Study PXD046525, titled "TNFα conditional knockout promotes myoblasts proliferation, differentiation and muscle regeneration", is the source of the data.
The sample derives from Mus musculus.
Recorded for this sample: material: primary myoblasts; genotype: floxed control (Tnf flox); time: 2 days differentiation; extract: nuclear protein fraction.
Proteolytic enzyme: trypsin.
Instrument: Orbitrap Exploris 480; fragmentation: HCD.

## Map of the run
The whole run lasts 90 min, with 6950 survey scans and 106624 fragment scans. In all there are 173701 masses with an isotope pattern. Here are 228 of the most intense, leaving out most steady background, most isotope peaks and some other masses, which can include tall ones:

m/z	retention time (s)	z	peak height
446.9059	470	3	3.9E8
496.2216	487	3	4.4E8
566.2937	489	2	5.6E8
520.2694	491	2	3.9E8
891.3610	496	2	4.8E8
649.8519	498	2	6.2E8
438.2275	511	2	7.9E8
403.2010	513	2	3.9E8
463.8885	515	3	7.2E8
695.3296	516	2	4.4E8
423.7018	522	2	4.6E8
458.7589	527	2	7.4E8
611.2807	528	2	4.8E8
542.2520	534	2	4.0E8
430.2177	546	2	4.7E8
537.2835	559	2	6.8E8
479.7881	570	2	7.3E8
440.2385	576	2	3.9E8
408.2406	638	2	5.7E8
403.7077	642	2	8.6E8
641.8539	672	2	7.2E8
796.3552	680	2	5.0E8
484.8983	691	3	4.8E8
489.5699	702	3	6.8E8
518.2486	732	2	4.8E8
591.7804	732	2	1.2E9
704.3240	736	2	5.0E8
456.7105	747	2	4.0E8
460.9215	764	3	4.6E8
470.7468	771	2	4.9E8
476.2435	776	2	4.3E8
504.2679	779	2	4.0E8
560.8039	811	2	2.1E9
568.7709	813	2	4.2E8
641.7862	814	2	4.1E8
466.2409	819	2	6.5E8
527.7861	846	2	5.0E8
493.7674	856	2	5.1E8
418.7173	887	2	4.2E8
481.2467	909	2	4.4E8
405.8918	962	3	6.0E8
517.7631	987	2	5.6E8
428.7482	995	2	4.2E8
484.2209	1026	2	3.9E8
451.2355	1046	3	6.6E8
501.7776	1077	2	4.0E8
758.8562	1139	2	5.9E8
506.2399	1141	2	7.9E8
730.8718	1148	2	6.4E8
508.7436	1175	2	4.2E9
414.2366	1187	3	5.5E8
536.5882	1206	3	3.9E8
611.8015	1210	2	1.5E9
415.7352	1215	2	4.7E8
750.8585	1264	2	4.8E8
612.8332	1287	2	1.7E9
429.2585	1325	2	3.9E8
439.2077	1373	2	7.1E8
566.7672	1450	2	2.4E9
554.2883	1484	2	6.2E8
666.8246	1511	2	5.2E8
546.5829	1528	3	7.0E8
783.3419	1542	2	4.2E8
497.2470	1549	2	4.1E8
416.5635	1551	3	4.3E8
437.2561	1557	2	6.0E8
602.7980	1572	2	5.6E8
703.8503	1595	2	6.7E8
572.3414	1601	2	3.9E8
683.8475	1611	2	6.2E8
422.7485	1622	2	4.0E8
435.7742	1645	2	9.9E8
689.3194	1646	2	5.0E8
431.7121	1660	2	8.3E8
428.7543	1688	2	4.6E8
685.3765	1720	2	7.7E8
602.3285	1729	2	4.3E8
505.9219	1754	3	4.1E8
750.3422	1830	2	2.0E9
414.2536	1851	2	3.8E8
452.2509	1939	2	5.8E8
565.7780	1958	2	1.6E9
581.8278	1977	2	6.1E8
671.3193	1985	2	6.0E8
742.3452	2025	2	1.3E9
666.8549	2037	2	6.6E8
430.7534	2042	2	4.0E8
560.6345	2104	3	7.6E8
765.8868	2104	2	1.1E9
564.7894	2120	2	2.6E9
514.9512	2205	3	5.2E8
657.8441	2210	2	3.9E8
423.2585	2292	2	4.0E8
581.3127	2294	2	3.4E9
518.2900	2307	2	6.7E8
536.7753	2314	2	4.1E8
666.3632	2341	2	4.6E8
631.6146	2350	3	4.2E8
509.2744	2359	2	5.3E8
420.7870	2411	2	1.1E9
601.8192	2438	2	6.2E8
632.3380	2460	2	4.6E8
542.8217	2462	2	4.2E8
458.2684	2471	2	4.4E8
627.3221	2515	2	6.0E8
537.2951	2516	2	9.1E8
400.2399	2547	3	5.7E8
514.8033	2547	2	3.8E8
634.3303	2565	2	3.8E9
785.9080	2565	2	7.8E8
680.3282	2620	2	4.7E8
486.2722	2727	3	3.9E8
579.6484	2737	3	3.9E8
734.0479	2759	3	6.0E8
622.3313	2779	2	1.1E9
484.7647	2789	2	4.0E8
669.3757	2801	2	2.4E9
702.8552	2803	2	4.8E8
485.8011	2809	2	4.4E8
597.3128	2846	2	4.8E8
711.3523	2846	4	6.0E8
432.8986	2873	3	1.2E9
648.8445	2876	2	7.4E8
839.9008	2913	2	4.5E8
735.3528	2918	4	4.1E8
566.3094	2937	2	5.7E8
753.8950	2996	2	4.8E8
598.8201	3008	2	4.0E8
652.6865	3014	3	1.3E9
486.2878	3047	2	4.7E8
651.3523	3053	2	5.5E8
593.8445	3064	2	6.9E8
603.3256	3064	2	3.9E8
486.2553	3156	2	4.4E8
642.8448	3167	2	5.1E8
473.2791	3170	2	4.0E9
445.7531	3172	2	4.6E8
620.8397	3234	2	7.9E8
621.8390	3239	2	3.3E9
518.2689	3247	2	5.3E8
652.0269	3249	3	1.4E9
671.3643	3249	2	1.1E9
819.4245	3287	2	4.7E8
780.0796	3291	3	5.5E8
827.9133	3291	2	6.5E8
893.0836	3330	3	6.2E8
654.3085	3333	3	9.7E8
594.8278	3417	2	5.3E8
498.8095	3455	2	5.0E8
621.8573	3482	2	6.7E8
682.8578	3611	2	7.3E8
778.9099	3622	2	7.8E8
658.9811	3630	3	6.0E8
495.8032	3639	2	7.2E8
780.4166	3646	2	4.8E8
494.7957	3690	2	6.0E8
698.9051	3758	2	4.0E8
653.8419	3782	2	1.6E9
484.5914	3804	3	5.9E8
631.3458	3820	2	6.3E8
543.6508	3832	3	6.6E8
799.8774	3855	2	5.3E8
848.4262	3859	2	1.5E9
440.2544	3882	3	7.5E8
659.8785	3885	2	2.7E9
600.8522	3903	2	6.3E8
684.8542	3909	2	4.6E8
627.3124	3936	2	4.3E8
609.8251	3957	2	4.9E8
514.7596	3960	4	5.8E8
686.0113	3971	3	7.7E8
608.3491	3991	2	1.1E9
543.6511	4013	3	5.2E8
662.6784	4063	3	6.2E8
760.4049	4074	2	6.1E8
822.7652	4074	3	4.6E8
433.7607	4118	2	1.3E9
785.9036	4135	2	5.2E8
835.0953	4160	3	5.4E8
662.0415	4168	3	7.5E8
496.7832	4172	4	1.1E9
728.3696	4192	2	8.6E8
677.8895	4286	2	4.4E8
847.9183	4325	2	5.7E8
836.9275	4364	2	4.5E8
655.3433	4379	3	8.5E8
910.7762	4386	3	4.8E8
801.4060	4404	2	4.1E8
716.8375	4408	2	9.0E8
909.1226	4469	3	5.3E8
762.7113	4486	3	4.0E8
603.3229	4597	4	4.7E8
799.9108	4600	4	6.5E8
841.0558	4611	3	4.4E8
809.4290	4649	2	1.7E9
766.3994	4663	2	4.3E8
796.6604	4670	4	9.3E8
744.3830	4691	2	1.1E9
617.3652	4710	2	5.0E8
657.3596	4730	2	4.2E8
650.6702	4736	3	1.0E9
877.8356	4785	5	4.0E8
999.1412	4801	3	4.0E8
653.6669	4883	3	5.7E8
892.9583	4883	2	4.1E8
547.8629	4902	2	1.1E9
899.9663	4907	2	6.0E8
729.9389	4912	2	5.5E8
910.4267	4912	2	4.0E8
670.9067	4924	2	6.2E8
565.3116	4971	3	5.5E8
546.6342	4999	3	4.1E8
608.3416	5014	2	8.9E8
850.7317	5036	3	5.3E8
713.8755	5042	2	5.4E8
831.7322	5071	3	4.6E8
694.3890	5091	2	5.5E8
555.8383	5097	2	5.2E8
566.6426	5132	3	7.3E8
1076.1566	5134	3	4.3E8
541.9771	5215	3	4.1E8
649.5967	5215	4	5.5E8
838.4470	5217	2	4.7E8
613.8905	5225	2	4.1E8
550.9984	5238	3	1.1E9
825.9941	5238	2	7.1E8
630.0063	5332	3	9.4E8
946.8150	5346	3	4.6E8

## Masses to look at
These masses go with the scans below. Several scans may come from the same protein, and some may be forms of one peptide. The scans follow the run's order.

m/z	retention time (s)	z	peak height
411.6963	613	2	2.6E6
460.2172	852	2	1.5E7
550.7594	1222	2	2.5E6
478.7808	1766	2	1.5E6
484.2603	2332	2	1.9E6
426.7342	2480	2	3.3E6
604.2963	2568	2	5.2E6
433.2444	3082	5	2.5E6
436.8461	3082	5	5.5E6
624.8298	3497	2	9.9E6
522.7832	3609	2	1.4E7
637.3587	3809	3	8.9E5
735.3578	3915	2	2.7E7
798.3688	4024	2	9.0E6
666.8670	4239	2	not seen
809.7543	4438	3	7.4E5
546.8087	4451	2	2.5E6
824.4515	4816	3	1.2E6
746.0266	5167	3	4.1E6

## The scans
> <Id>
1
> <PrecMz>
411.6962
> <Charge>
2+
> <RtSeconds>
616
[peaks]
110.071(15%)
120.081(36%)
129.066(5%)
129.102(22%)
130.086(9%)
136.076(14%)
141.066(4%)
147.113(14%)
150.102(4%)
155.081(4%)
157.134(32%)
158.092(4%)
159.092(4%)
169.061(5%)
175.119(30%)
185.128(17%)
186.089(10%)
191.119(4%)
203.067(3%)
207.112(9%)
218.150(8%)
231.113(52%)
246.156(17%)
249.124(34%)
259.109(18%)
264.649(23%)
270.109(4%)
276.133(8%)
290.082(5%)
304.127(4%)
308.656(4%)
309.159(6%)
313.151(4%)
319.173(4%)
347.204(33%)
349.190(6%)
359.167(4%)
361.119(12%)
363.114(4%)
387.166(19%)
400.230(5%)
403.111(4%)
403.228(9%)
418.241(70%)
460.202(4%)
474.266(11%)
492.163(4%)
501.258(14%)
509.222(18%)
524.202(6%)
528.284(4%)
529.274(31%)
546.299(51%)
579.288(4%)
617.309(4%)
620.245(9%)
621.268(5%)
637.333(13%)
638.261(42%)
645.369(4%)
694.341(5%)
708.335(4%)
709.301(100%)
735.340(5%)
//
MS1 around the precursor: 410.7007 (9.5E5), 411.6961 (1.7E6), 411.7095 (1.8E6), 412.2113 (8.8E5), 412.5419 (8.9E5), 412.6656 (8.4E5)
What each peak is: 147.113: y1 +K | 218.150: y2 +A | 349.190: y3 +M | 509.222: y4 +C(cam) | 638.261: y5 +E | 709.301: y6 +A | 185.128: b2 +IA | 129.102: y1-H2O | 130.086: y1-NH3 | 157.134: a2 | 361.119: internal-AEC(cam) | 363.114: internal-C(cam)MA
Leading candidate: IAEC(cam)MAK
Probability correct: 0.99
From: Large ribosomal subunit protein mL64 (Gadd45gip1, Q9CR59)

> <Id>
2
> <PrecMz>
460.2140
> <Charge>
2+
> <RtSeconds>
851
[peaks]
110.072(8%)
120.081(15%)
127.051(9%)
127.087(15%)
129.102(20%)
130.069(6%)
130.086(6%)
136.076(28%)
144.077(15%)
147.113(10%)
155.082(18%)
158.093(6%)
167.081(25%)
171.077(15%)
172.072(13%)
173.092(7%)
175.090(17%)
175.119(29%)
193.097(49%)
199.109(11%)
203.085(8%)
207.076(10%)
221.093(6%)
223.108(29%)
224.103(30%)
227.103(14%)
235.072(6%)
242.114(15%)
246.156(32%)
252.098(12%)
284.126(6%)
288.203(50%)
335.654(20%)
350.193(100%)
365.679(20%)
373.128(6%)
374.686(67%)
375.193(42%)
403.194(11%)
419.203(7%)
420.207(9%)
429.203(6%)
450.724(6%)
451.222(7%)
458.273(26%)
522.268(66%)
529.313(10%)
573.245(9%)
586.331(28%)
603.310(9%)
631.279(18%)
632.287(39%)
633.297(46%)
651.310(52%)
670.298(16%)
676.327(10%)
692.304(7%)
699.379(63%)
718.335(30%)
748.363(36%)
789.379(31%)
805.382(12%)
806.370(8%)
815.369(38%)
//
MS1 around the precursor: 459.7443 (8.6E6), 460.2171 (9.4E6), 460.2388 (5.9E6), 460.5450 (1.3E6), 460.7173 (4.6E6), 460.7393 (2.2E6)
What each peak is: 175.119: y1 +R | 246.156: y2 +A | 522.268: y4 +FE | 651.310: y5 +E | 748.363: y6 +P | 374.686: y6++ | 805.382: y7 +G | 403.194: y7++ | 172.072: b2 +NG | 158.093: y1-NH3 | 633.297: y5-H2O | 365.679: y6-H2O++ | 252.098: b3-NH3 | 144.077: a2 | 284.126: internal-GPE | 120.081: Imm-F
Leading candidate: NGPEFEAR
Probability correct: 0.90
From: Splicing factor 3A subunit 1 (Sf3a1, Q8K4Z5)

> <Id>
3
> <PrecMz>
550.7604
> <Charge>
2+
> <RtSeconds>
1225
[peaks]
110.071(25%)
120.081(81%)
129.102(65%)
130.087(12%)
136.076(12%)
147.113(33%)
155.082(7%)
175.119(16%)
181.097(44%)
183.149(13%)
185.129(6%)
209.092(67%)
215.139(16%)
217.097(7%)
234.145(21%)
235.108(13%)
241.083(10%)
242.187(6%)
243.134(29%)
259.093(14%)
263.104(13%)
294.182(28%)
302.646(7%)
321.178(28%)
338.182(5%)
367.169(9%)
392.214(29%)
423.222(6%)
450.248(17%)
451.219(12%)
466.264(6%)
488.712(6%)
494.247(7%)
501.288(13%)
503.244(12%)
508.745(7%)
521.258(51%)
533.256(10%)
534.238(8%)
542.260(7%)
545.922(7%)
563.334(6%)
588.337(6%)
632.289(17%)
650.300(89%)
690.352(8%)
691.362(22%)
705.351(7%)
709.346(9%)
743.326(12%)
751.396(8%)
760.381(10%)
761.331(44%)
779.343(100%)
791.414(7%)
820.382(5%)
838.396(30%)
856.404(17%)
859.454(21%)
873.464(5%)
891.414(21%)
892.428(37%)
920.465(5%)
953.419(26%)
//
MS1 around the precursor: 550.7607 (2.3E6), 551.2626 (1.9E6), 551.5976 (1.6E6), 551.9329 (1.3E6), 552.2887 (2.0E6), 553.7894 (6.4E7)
What each peak is: 147.113: y1 +K | 234.145: y2 +S | 321.178: y3 +S | 392.214: y4 +A | 521.258: y5 +E | 650.300: y6 +E | 779.343: y7 +E | 892.428: y8 +I | 209.092: b2 +(pyro)-QP | 451.219: b4 +IE | 129.102: y1-H2O | 130.087: y1-NH3 | 503.244: y5-H2O | 632.289: y6-H2O | 761.331: y7-H2O | 181.097: a2 | 294.182: a3 | 423.222: a4 | 215.139: internal-IE-CO | 241.083: internal-EE-H2O | 243.134: internal-IE | 259.093: internal-EE
Leading candidate: (pyro)-QPIEEEASSK
Probability correct: 0.99
From: Splicing factor 3A subunit 1 (Sf3a1, Q8K4Z5)

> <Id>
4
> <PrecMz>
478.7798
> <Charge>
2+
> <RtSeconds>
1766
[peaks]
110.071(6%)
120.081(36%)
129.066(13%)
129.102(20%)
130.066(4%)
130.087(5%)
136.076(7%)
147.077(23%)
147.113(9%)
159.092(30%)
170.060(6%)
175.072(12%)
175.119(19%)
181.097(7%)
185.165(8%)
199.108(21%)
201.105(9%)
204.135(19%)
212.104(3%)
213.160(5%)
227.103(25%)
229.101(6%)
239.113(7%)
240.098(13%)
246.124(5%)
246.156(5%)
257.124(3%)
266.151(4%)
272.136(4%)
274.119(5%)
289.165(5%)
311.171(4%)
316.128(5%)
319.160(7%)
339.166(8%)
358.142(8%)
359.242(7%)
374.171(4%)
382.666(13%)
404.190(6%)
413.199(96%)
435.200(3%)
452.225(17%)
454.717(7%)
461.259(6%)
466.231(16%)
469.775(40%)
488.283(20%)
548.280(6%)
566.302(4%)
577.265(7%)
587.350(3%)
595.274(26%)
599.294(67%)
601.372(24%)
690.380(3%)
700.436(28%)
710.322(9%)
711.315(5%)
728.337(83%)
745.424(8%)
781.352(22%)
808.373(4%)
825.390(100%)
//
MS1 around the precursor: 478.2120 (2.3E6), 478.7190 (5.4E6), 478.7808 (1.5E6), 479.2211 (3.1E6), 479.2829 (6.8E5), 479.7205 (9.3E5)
What each peak is: 175.119: y1 +R | 246.156: y2 +A | 359.242: y3 +L | 488.283: y4 +E | 601.372: y5 +I | 700.436: y6 +V | 257.124: b2 +QQ | 239.113: b2-H2O | 240.098: b2-NH3 | 339.166: b3-NH3 | 469.775: parent-H2O++
Leading candidate: QQVIELAR
Probability correct: 0.99
From: Metalloreductase STEAP2 (Steap2, Q8BWB6)
Probable co-eluting peptide: MPEFYNR (2+), giving 229.101: b2 | 289.165: y2 | 358.142: b3 | 452.225: y3 | 599.294: y4 | 728.337: y5 | 825.390: y6

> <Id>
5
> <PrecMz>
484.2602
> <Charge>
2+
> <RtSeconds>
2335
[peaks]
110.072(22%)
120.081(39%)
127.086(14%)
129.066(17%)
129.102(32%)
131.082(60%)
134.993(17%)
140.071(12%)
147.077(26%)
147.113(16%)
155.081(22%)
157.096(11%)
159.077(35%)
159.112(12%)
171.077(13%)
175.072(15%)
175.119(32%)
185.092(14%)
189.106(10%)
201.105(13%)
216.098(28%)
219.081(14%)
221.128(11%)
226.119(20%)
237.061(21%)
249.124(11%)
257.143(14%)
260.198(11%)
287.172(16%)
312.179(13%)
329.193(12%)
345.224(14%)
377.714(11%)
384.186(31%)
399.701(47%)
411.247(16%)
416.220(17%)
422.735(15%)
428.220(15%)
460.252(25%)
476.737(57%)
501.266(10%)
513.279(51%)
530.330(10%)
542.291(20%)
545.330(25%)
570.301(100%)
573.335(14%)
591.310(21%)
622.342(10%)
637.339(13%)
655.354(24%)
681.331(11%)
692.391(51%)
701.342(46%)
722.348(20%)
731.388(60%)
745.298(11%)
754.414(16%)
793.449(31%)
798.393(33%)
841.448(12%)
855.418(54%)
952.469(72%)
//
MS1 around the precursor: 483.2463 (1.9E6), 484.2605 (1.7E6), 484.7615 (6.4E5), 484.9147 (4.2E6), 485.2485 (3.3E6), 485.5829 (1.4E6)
What each peak is: 147.113: y1 +K | 260.198: y2 +L | 545.330: y5 +DAV | 692.391: y6 +F | 793.449: y7 +T | 175.072: b2 +SS | 129.102: y1-H2O | 147.077: a2 | 120.081: Imm-F
Leading candidate: SSTFDAVLK
Probability correct: 0.90
From: Ras-related protein Rab-32 (Rab32, Q9CZE3)

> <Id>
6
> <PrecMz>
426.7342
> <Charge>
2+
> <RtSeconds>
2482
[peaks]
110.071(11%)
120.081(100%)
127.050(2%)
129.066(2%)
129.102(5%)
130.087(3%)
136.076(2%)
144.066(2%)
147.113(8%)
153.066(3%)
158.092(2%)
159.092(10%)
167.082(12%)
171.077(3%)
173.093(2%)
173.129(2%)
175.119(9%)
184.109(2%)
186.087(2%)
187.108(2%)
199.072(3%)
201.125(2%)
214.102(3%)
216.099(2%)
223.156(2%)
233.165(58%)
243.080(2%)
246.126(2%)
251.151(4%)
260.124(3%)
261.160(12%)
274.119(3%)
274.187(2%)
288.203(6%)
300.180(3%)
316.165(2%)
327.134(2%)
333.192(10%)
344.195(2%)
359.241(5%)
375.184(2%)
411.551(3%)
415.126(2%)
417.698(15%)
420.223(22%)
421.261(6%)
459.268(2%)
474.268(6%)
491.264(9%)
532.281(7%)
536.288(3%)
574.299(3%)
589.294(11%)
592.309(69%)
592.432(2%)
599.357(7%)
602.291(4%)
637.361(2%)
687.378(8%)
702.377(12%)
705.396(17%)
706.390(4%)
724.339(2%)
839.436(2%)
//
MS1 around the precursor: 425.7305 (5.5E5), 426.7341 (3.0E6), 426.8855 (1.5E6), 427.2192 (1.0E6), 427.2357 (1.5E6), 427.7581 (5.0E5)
What each peak is: 147.113: y1 +K | 333.192: y2 +W | 420.223: y3 +S | 491.264: y4 +A | 592.309: y5 +T | 705.396: y6 +L | 261.160: b2 +FL | 129.102: y1-H2O | 130.087: y1-NH3 | 316.165: y2-NH3 | 574.299: y5-H2O | 687.378: y6-H2O | 344.195: b3-H2O | 233.165: a2 | 173.093: internal-TA | 246.126: internal-SW-CO | 260.124: internal-TAS | 274.119: internal-SW | 120.081: Imm-F | 159.092: Imm-W
Leading candidate: FLTASWK
Probability correct: 0.99
From: Cullin-7 (Cul7, Q8VE73)

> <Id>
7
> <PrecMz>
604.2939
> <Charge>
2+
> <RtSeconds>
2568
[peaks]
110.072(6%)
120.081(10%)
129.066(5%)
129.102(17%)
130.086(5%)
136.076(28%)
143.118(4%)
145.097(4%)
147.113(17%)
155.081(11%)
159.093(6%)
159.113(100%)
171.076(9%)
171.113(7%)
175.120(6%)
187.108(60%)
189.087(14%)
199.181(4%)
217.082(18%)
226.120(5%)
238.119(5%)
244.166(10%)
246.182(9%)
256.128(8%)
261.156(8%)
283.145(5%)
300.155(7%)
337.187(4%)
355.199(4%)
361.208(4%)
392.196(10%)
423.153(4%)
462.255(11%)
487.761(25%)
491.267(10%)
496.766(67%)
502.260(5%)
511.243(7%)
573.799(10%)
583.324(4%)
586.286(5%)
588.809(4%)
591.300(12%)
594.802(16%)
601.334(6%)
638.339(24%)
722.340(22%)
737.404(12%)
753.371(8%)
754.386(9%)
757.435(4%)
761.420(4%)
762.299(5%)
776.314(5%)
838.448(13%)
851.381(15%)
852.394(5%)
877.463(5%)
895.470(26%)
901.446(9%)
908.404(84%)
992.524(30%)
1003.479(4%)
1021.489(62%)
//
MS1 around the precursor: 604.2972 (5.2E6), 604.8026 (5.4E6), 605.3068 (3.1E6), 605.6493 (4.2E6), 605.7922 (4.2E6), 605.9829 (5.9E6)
What each peak is: 147.113: y1 +K | 246.182: y2 +V | 361.208: y3 +D | 462.255: y4 +T | 591.300: y5 +E | 722.340: y6 +M | 851.381: y7 +E | 908.404: y8 +G | 1021.489: y9 +L | 511.243: y9++ | 187.108: b2 +SV | 129.102: y1-H2O | 130.086: y1-NH3 | 1003.479: y9-H2O | 159.113: a2 | 143.118: internal-LG-CO | 171.113: internal-LG | 189.087: internal-TD-CO | 217.082: internal-TD | 300.155: internal-LGE
Leading candidate: SVLGEMETDVK
Probability correct: 0.90
From: Cullin-7 (Cul7, Q8VE73)

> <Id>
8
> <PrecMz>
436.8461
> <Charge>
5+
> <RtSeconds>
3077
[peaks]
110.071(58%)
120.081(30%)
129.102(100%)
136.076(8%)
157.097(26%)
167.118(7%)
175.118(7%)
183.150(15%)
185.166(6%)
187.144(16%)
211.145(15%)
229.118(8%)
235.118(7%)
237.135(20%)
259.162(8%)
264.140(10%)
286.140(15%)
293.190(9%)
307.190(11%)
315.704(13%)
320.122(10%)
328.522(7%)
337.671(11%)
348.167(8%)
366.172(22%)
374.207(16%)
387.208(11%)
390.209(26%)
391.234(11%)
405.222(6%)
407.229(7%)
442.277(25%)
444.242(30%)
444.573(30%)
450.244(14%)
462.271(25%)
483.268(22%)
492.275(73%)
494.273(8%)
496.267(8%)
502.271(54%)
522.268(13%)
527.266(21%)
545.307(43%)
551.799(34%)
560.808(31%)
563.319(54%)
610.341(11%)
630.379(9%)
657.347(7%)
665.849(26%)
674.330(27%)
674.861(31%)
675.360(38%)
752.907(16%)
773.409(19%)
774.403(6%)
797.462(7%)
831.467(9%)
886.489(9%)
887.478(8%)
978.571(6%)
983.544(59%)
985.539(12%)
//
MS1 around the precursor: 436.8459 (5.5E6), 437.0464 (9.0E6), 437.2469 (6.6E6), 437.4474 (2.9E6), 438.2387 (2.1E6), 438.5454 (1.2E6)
What each peak is: 175.118: y1 +R | 390.209: y3 +TN | 527.266: y4 +H | 264.140: y4++ | 674.330: y5 +F | 337.671: y5++ | 773.409: y6 +V | 387.208: y6++ | 886.489: y7 +L | 983.544: y8 +P | 492.275: y8++ | 328.522: y8+++ | 560.808: y9++ +H | 374.207: y9+++ | 610.341: y10++ +V | 407.229: y10+++ | 674.861: y11++ +E | 450.244: y11+++ | 483.268: y12+++ +V | 752.907: y13++ +G | 502.271: y13+++ | 391.234: b3 +KYV | 462.271: b4 +A | 563.319: b5 +T | 551.799: y9-H2O++ | 665.849: y11-H2O++ | 545.307: b5-H2O | 887.478: b16-NH3++ | 129.102: internal-GV-CO | 157.097: internal-GV | 183.150: internal-PL-CO | 211.145: internal-PL | 229.118: internal-VE | 235.118: internal-HP | 237.135: internal-VH | 286.140: internal-GVE | 110.071: Imm-H | 120.081: Imm-F | 136.076: Imm-Y | 675.360: y11++ iso1
Leading candidate: KYVATLGVEVHPLVFHTNR
Probability correct: 0.99
From: GTP-binding nuclear protein Ran (Ran, P62827)

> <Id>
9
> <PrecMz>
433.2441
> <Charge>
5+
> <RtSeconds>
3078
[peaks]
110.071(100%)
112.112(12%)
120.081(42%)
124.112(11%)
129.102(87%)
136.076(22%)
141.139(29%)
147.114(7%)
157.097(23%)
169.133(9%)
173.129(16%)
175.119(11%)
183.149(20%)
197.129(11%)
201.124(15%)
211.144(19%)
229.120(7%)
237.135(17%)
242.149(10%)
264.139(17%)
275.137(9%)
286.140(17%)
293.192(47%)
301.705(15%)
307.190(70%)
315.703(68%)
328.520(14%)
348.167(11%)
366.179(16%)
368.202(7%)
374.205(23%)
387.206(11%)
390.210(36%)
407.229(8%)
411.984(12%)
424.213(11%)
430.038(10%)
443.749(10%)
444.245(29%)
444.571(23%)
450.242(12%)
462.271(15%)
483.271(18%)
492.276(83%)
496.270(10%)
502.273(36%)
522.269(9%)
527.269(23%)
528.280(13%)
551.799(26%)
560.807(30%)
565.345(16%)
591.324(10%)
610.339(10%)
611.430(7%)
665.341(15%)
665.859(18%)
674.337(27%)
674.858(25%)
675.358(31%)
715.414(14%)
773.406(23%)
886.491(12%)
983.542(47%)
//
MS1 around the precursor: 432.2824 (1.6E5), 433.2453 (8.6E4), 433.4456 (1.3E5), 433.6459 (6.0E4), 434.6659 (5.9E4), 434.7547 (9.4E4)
Relative to scan 8, the neutral mass is about 18.01 Da lighter. Shared peaks include that scan's y8+++, y9++, y9+++, y10++, y10+++, y11++, y11+++ and y13+++.
What each peak is: 175.119: y1 +R | 390.210: y3 +TN | 527.269: y4 +H | 264.139: y4++ | 674.337: y5 +F | 773.406: y6 +V | 387.206: y6++ | 886.491: y7 +L | 443.749: y7++ | 983.542: y8 +P | 492.276: y8++ | 328.520: y8+++ | 560.807: y9++ +H | 374.205: y9+++ | 610.339: y10++ +V | 407.229: y10+++ | 674.858: y11++ +E | 450.242: y11+++ | 502.273: y13+++ +GV | 591.324: y16+++ +AT(-h2o)L | 462.271: b4 | 715.414: b7 +T(-h2o)LG | 551.799: y9-H2O++ | 665.859: y11-H2O++ | 275.137: b2-NH3 | 528.280: b5-NH3 | 129.102: internal-GV-CO | 157.097: internal-GV | 169.133: internal-T(-h2o)L-CO | 183.149: internal-PL-CO | 197.129: internal-T(-h2o)L | 201.124: internal-VE-CO | 211.144: internal-PL | 229.120: internal-VE | 237.135: internal-VH | 286.140: internal-GVE | 348.167: internal-EVH-H2O | 366.179: internal-EVH | 110.071: Imm-H | 120.081: Imm-F | 136.076: Imm-Y | 675.358: y11++ iso1
Leading candidate: KYVAT(-h2o)LGVEVHPLVFHTNR
Probability correct: 0.85
From: GTP-binding nuclear protein Ran (Ran, P62827)

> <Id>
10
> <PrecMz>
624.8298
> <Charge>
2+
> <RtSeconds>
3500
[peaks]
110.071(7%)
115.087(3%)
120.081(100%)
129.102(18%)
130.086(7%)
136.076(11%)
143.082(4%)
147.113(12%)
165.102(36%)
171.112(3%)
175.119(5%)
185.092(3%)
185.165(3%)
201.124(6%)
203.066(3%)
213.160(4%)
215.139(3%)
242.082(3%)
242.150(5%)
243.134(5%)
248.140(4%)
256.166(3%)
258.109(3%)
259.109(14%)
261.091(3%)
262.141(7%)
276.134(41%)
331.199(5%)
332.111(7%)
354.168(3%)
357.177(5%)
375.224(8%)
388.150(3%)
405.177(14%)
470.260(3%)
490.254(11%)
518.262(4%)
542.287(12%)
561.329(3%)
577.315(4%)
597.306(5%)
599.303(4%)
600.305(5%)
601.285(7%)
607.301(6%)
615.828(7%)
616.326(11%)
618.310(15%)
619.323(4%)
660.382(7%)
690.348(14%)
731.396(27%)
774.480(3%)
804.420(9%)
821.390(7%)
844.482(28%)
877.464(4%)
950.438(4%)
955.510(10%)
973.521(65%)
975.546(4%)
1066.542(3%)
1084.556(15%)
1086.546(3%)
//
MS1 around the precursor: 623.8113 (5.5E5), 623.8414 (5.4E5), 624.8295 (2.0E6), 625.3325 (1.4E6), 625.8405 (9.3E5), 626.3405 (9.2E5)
What each peak is: 147.113: y1 +K | 262.141: y2 +D | 375.224: y3 +L | 490.254: y4 +D | 618.310: y5 +Q | 731.396: y6 +L | 844.482: y7 +L | 973.521: y8 +E | 276.134: b2 +FQ | 405.177: b3 +E | 518.262: b4 +L | 129.102: y1-H2O | 130.086: y1-NH3 | 600.305: y5-H2O | 601.285: y5-NH3 | 955.510: y8-H2O | 1084.556: y9-NH3 | 542.287: y9-H2O++ | 259.109: b2-NH3 | 388.150: b3-NH3 | 248.140: a2 | 615.828: parent-H2O++ | 215.139: internal-EL-CO | 242.150: internal-LQ | 243.134: internal-EL | 258.109: internal-QE | 357.177: internal-LQD | 470.260: internal-LLQD | 120.081: Imm-F | 616.326: parent-H2O++ iso1
Leading candidate: FQELLQDLDK
Probability correct: 0.99
From: Large ribosomal subunit protein mL64 (Gadd45gip1, Q9CR59)

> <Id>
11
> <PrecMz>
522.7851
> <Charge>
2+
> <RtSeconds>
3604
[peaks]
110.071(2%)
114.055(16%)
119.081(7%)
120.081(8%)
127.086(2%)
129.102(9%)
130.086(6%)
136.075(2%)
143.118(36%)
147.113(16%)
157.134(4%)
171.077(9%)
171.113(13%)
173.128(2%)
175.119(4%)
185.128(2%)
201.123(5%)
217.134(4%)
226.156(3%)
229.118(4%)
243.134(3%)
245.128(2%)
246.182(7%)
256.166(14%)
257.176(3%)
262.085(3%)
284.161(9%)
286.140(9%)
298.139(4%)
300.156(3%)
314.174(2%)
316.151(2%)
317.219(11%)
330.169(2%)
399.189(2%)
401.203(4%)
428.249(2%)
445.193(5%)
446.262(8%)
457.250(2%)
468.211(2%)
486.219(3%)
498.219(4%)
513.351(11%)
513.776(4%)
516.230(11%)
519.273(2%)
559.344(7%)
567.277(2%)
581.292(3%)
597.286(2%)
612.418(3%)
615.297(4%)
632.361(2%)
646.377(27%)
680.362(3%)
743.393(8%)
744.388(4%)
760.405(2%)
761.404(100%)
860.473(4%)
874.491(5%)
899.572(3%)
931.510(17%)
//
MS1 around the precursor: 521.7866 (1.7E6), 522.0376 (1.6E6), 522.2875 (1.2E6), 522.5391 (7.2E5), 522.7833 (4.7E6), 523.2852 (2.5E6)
What each peak is: 147.113: y1 +K | 246.182: y2 +V | 317.219: y3 +A | 446.262: y4 +E | 559.344: y5 +L | 243.134: b2 +EL | 486.219: b4 +QD | 129.102: y1-H2O | 130.086: y1-NH3 | 428.249: y4-H2O | 468.211: b4-H2O | 581.292: b5-H2O | 513.776: parent-H2O++
Leading candidate: ELQDLEAVK
Probability correct: 0.90
From: Coiled-coil domain-containing protein 57 (Ccdc57, Q6PHN1)

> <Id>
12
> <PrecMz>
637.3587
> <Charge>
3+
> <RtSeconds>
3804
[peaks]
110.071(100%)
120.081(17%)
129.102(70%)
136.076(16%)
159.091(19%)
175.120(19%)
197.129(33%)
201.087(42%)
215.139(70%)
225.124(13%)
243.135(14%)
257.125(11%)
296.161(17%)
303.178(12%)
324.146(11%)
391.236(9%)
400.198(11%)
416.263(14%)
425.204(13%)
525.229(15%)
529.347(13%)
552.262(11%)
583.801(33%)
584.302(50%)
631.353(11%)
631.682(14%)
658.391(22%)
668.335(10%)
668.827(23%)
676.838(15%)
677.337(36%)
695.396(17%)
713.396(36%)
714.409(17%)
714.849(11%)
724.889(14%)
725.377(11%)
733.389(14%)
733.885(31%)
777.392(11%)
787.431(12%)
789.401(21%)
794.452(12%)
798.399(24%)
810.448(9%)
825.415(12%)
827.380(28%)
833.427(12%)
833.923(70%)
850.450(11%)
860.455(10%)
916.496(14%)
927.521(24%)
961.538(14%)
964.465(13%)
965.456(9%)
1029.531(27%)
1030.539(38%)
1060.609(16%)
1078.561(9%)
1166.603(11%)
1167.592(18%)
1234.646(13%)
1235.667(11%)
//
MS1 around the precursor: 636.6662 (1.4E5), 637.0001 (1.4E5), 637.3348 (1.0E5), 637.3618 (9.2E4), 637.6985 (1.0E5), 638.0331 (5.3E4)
Relative to scan 8, this peptide measures about 270.14 Da lighter. The peaks in common include scan 8's b3. Moved by the same mass: that scan's y4 to 257.125 (y2 here), y8 to 713.396 (y6 here).
What each peak is: 257.125: y2 +HT | 713.396: y6 | 850.450: y7 +H | 1078.561: y9 +EV | 1234.646: y11 +GV | 724.889: y13++ +TL | 391.236: b3 +KYV | 961.538: b9 | 1060.609: b10 +V | 695.396: y6-H2O | 658.391: b6-H2O | 631.353: parent-H2O+++ | 631.682: parent-NH3+++ | 110.071: Imm-H | 120.081: Imm-F | 136.076: Imm-Y
Leading candidate: KYVATLGVEVHPLVFHT
Probability correct: 0.99
From: GTP-binding nuclear protein Ran (Ran, P62827)

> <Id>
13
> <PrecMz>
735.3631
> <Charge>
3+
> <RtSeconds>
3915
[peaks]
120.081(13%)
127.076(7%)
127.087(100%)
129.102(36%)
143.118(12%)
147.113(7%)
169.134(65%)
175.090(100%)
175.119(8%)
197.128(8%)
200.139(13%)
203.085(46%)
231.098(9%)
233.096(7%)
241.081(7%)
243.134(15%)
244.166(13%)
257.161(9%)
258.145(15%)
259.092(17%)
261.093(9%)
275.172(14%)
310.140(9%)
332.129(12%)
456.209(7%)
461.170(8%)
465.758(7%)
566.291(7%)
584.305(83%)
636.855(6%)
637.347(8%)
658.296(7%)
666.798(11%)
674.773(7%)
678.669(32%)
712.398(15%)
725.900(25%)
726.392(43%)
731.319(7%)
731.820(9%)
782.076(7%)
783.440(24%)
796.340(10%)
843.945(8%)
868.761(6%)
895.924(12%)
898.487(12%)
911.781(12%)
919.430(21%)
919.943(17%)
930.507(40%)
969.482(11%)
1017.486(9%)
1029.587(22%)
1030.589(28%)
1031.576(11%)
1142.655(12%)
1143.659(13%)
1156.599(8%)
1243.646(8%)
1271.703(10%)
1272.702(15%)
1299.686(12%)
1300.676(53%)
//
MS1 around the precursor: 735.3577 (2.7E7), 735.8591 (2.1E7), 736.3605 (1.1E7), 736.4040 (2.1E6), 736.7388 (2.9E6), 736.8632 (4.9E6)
What each peak is: no assignments
Leading candidate: unknown

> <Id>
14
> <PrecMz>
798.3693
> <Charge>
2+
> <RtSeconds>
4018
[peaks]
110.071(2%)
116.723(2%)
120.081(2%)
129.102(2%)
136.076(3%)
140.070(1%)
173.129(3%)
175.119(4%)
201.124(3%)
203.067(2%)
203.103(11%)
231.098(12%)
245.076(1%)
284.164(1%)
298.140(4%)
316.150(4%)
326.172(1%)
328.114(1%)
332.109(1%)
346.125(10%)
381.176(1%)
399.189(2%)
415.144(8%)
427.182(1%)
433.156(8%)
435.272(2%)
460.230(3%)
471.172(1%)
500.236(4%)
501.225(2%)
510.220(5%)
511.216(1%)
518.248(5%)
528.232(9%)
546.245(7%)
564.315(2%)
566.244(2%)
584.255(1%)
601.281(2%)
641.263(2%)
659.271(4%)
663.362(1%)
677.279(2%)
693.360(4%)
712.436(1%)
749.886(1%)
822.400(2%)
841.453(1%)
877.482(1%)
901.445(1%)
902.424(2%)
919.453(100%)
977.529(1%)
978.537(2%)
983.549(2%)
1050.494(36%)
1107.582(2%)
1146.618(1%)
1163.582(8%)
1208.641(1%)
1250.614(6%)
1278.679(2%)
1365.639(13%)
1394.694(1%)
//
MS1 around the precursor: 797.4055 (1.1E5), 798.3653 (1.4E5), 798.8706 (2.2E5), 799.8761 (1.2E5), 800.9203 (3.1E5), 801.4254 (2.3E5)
What each peak is: 175.119: y1 +R | 435.272: y3 +FL | 564.315: y4 +E | 693.360: y5 +E | 822.400: y6 +E | 919.453: y7 +P | 460.230: y7++ | 1050.494: y8 +M | 1163.582: y9 +L | 1250.614: y10 +S | 1365.639: y11 +D | 231.098: b2 +TE | 346.125: b3 +D | 433.156: b4 +S | 546.245: b5 +L | 677.279: b6 +M | 901.445: y7-H2O | 902.424: y7-NH3 | 328.114: b3-H2O | 415.144: b4-H2O | 528.232: b5-H2O | 659.271: b6-H2O | 203.103: a2 | 518.248: a5 | 173.129: internal-SL-CO | 201.124: internal-SL | 203.067: internal-DS | 245.076: internal-ED | 298.140: internal-DSL-H2O | 316.150: internal-DSL | 332.109: internal-EDS | 120.081: Imm-F
Leading candidate: TEDSLMPEEEFLR
Probability correct: 0.99
From: Splicing factor 3A subunit 1 (Sf3a1, Q8K4Z5)

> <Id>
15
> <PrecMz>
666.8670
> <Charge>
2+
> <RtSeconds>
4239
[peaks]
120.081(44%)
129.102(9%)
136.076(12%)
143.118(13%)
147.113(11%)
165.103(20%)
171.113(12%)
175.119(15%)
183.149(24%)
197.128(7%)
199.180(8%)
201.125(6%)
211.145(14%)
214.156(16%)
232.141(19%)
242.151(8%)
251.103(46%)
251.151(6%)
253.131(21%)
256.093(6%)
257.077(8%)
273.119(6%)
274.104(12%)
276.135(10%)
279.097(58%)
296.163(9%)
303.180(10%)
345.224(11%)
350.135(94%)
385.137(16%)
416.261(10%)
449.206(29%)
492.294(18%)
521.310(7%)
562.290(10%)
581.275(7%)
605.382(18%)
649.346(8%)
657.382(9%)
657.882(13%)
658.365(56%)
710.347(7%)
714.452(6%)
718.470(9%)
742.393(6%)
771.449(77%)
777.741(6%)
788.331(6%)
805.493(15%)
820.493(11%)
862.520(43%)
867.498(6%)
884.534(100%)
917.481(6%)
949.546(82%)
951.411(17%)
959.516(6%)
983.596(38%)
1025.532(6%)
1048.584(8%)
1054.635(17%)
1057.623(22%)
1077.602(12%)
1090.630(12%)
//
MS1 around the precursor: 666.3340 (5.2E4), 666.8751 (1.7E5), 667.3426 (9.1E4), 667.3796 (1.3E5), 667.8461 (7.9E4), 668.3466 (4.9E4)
What each peak is: 175.119: y1 +R | 303.180: y3 +GA | 416.261: y4 +L | 658.365: y6 +NQ | 771.449: y7 +L | 884.534: y8 +I | 983.596: y9 +V | 492.294: y9++ | 1054.635: y10 +A | 279.097: b2 +DY | 350.135: b3 +A | 449.206: b4 +V | 562.290: b5 +I | 917.481: b8 +LNQ | 867.498: y8-NH3 | 251.103: a2 | 143.118: internal-AV-CO | 171.113: internal-AV | 214.156: internal-QL-CO | 242.151: internal-QL | 136.076: Imm-Y
Leading candidate: DYAVILNQLGAR
Probability correct: 0.99
From: Cullin-7 (Cul7, Q8VE73)

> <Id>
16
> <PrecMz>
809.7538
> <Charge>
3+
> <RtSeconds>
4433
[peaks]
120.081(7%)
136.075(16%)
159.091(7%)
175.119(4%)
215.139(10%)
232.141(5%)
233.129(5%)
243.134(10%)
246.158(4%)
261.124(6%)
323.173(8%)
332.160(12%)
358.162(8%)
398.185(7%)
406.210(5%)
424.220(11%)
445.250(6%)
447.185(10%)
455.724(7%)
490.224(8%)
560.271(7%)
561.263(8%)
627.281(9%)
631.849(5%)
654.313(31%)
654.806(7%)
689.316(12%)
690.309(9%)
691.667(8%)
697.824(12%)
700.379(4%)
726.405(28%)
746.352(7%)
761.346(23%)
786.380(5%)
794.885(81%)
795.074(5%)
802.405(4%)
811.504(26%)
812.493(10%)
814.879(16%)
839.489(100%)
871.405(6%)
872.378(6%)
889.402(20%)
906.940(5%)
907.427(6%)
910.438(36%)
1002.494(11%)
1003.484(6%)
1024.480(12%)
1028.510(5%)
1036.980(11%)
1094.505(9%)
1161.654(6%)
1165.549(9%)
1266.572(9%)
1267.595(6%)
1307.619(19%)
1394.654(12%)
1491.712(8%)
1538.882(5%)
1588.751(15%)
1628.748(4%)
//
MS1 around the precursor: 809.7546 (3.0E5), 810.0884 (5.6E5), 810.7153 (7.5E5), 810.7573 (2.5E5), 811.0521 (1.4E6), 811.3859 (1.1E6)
What each peak is: 175.119: y1 +R | 232.141: y2 +G | 490.224: y4 +EE | 561.263: y5 +A | 690.309: y6 +E | 761.346: y7 +A | 889.402: y8 +Q | 1002.494: y9 +L | 1165.549: y10 +Y | 1394.654: y12 +QT | 697.824: y12++ | 1491.712: y13 +P | 746.352: y13++ | 1588.751: y14 +P | 794.885: y14++ | 726.405: b6 | 839.489: b7 +I | 1161.654: b10 +PPQ | 631.849: b11++ +T | 872.378: y8-NH3 | 689.316: y12-NH3++ | 786.380: y14-NH3++ | 323.173: internal-PPQ | 424.220: internal-PPQT | 136.075: Imm-Y | 159.091: Imm-W
Leading candidate: RGNVWLIPPQTYLQAEAEEGR
Probability correct: 0.99
From: Cullin-7 (Cul7, Q8VE73)
Probable co-eluting peptide: IEDPYAISFSPWNPSVHDEAR (3+), giving 243.134: b2 | 246.158: y2 | 358.162: b3 | 627.281: y5 | 910.438: y8 | 1024.480: y9 | 1307.619: y11 | 1628.748: y14

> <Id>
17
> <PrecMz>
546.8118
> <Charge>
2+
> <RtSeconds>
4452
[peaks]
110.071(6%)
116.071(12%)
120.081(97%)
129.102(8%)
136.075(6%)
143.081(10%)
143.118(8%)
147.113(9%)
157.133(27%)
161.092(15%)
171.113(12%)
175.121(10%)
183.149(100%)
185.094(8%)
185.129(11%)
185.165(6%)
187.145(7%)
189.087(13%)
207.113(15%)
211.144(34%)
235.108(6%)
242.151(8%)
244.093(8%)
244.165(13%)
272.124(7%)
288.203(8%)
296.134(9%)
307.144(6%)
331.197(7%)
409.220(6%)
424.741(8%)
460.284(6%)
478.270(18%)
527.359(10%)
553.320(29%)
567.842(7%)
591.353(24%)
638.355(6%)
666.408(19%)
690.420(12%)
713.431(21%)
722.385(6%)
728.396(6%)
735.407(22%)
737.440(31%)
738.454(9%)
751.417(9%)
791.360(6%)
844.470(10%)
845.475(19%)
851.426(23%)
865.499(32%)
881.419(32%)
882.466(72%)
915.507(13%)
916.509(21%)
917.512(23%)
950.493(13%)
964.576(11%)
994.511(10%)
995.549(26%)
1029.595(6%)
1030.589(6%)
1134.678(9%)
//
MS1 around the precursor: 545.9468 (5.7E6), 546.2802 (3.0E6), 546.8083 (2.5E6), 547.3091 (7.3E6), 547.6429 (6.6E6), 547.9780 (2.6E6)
What each peak is: 147.113: y1 +K | 244.165: y2 +P | 331.197: y3 +S | 478.270: y4 +F | 591.353: y5 +I | 735.407: y7 +GS | 882.466: y8 +F | 995.549: y9 +L | 211.144: b2 +PL | 129.102: y1-H2O | 183.149: a2 | 120.081: Imm-F
Leading candidate: PLFGSIFSPK
Probability correct: 0.99
From: Protein chibby homolog 1 (Cby1, Q9D1C2)
Probable co-eluting peptide: STTTIGLVQALGAHLR (3+), giving 175.121: y1 | 189.087: b2 | 288.203: y2 | 553.320: y5 | 666.408: y6 | 737.440: y7 | 865.499: y8 | 1134.678: y11

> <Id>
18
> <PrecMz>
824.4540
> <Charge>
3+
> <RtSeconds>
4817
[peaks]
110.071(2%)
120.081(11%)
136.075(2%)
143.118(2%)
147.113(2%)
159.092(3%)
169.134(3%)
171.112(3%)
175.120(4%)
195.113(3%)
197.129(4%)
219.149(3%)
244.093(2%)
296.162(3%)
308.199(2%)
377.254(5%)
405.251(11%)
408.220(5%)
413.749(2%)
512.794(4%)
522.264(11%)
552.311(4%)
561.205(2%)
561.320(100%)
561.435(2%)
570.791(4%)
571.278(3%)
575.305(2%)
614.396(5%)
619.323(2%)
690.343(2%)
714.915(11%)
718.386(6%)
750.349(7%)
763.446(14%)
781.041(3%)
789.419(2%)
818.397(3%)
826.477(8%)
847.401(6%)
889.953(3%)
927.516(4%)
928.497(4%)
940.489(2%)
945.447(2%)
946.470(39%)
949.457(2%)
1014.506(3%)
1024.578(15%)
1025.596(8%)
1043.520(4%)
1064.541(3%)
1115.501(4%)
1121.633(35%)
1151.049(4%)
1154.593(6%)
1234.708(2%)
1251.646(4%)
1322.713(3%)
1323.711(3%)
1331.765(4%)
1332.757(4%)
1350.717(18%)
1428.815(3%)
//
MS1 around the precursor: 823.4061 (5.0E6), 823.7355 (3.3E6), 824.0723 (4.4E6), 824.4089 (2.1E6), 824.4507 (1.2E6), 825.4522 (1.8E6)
What each peak is: 175.120: y1 +R | 614.396: y5 | 826.477: y7 +PD | 413.749: y7++ | 927.516: y8 +T | 1024.578: y9 +P | 512.794: y9++ | 1121.633: y10 +P | 561.320: y10++ | 1234.708: y11 +L | 1331.765: y12 +P | 1428.815: y13 +P | 714.915: y13++ | 763.446: y14++ +P | 197.129: b2 +VP | 718.386: b7 | 946.470: b9 +PM | 1043.520: b10 +P | 1350.717: b13 +PPL | 552.311: y10-H2O++ | 169.134: a2 | 1322.713: a13 | 195.113: internal-PP | 244.093: internal-DQ | 296.162: internal-PPT | 308.199: internal-PPL | 405.251: internal-PPPL | 1323.711: a13 iso1 | 1332.757: y12 iso1
Leading candidate: VPPPPETPMPPPLPPTPDQVIVR
Probability correct: 0.98
From: Splicing factor 3A subunit 1 (Sf3a1, Q8K4Z5)

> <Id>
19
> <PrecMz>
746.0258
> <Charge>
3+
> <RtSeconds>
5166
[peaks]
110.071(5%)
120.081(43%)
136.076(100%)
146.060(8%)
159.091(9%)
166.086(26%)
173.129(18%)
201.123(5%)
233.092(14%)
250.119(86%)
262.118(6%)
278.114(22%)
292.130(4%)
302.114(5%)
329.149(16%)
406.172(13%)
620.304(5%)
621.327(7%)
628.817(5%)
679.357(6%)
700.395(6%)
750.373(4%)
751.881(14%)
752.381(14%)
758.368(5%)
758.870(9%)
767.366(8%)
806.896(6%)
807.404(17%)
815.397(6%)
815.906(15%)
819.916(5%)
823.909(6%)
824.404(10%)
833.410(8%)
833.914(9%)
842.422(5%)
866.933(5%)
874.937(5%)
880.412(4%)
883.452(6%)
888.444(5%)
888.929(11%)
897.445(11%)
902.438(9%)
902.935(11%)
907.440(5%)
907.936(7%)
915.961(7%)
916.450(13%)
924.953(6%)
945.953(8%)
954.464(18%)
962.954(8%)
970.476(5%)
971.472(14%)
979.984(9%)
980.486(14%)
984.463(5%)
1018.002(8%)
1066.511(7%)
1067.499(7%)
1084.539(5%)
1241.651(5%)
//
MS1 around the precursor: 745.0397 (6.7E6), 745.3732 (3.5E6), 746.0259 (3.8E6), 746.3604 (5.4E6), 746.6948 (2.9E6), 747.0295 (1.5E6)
What each peak is: 166.086: y1 +F | 329.149: y2 +Y | 842.422: y13++ | 915.961: y14++ +F | 979.984: y15++ +Q | 278.114: b2 +NY | 406.172: b3 +Q | 767.366: b12++ | 823.909: b13++ +L | 897.445: b14++ +F | 954.464: b15++ +N | 833.410: y13-H2O++ | 833.914: y13-NH3++ | 907.440: y14-NH3++ | 971.472: y15-NH3++ | 1066.511: b8-H2O | 1067.499: b8-NH3 | 758.368: b12-H2O++ | 815.397: b13-NH3++ | 888.444: b14-H2O++ | 888.929: b14-NH3++ | 945.953: b15-NH3++ | 250.119: a2 | 173.129: internal-SL-CO | 201.123: internal-SL | 262.118: internal-FN | 292.130: internal-YQ | 110.071: Imm-H | 120.081: Imm-F | 136.076: Imm-Y | 758.870: b12-H2O++ iso1 | 824.404: b13++ iso1 | 907.936: y14-NH3++ iso1 | 980.486: y15++ iso1
Leading candidate: NYQFDFLRPQHSLFNYF
Probability correct: 0.99
From: Splicing factor 3A subunit 1 (Sf3a1, Q8K4Z5)

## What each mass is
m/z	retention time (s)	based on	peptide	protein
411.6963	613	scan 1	IAEC(cam)MAK	Gadd45gip1
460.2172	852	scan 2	NGPEFEAR	Sf3a1
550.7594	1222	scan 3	(pyro)-QPIEEEASSK	Sf3a1
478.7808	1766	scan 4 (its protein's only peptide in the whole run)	QQVIELAR	Steap2 (rests on one peptide)
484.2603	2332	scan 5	SSTFDAVLK	Rab32
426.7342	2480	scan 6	FLTASWK	Cul7
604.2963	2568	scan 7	SVLGEMETDVK	Cul7
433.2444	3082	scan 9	KYVAT(-h2o)LGVEVHPLVFHTNR	Ran
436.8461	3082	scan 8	KYVATLGVEVHPLVFHTNR	Ran
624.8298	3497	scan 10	FQELLQDLDK	Gadd45gip1
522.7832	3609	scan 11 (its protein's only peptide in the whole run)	ELQDLEAVK	Ccdc57 (rests on one peptide)
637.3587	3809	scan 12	KYVATLGVEVHPLVFHT	Ran
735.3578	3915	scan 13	not assigned	-
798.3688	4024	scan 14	TEDSLMPEEEFLR	Sf3a1
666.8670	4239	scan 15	DYAVILNQLGAR	Cul7
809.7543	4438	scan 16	RGNVWLIPPQTYLQAEAEEGR	Cul7
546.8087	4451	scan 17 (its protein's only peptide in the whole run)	PLFGSIFSPK	Cby1 (rests on one peptide)
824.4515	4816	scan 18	VPPPPETPMPPPLPPTPDQVIVR	Sf3a1
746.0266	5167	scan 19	NYQFDFLRPQHSLFNYF	Sf3a1

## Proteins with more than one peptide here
- Scans 1 and 10: 2 peptides of Large ribosomal subunit protein mL64 (Gadd45gip1, Q9CR59). These scans cover residues 121-127 and 175-184 of its 222 residues.
- Scans 2, 3, 14, 18 and 19: 5 peptides of Splicing factor 3A subunit 1 (Sf3a1, Q8K4Z5). These scans cover residues 21-30, 63-70, 192-208, 366-388 and 685-697 of its 791 residues.
- Scans 6, 7, 15 and 16: 4 peptides of Cullin-7 (Cul7, Q8VE73). These scans cover residues 103-113, 720-731, 1137-1143 and 1529-1549 of its 1689 residues.
- Scans 8, 9 and 12: 2 peptides of GTP-binding nuclear protein Ran (Ran, P62827). These scans cover residues 38-56 of its 216 residues.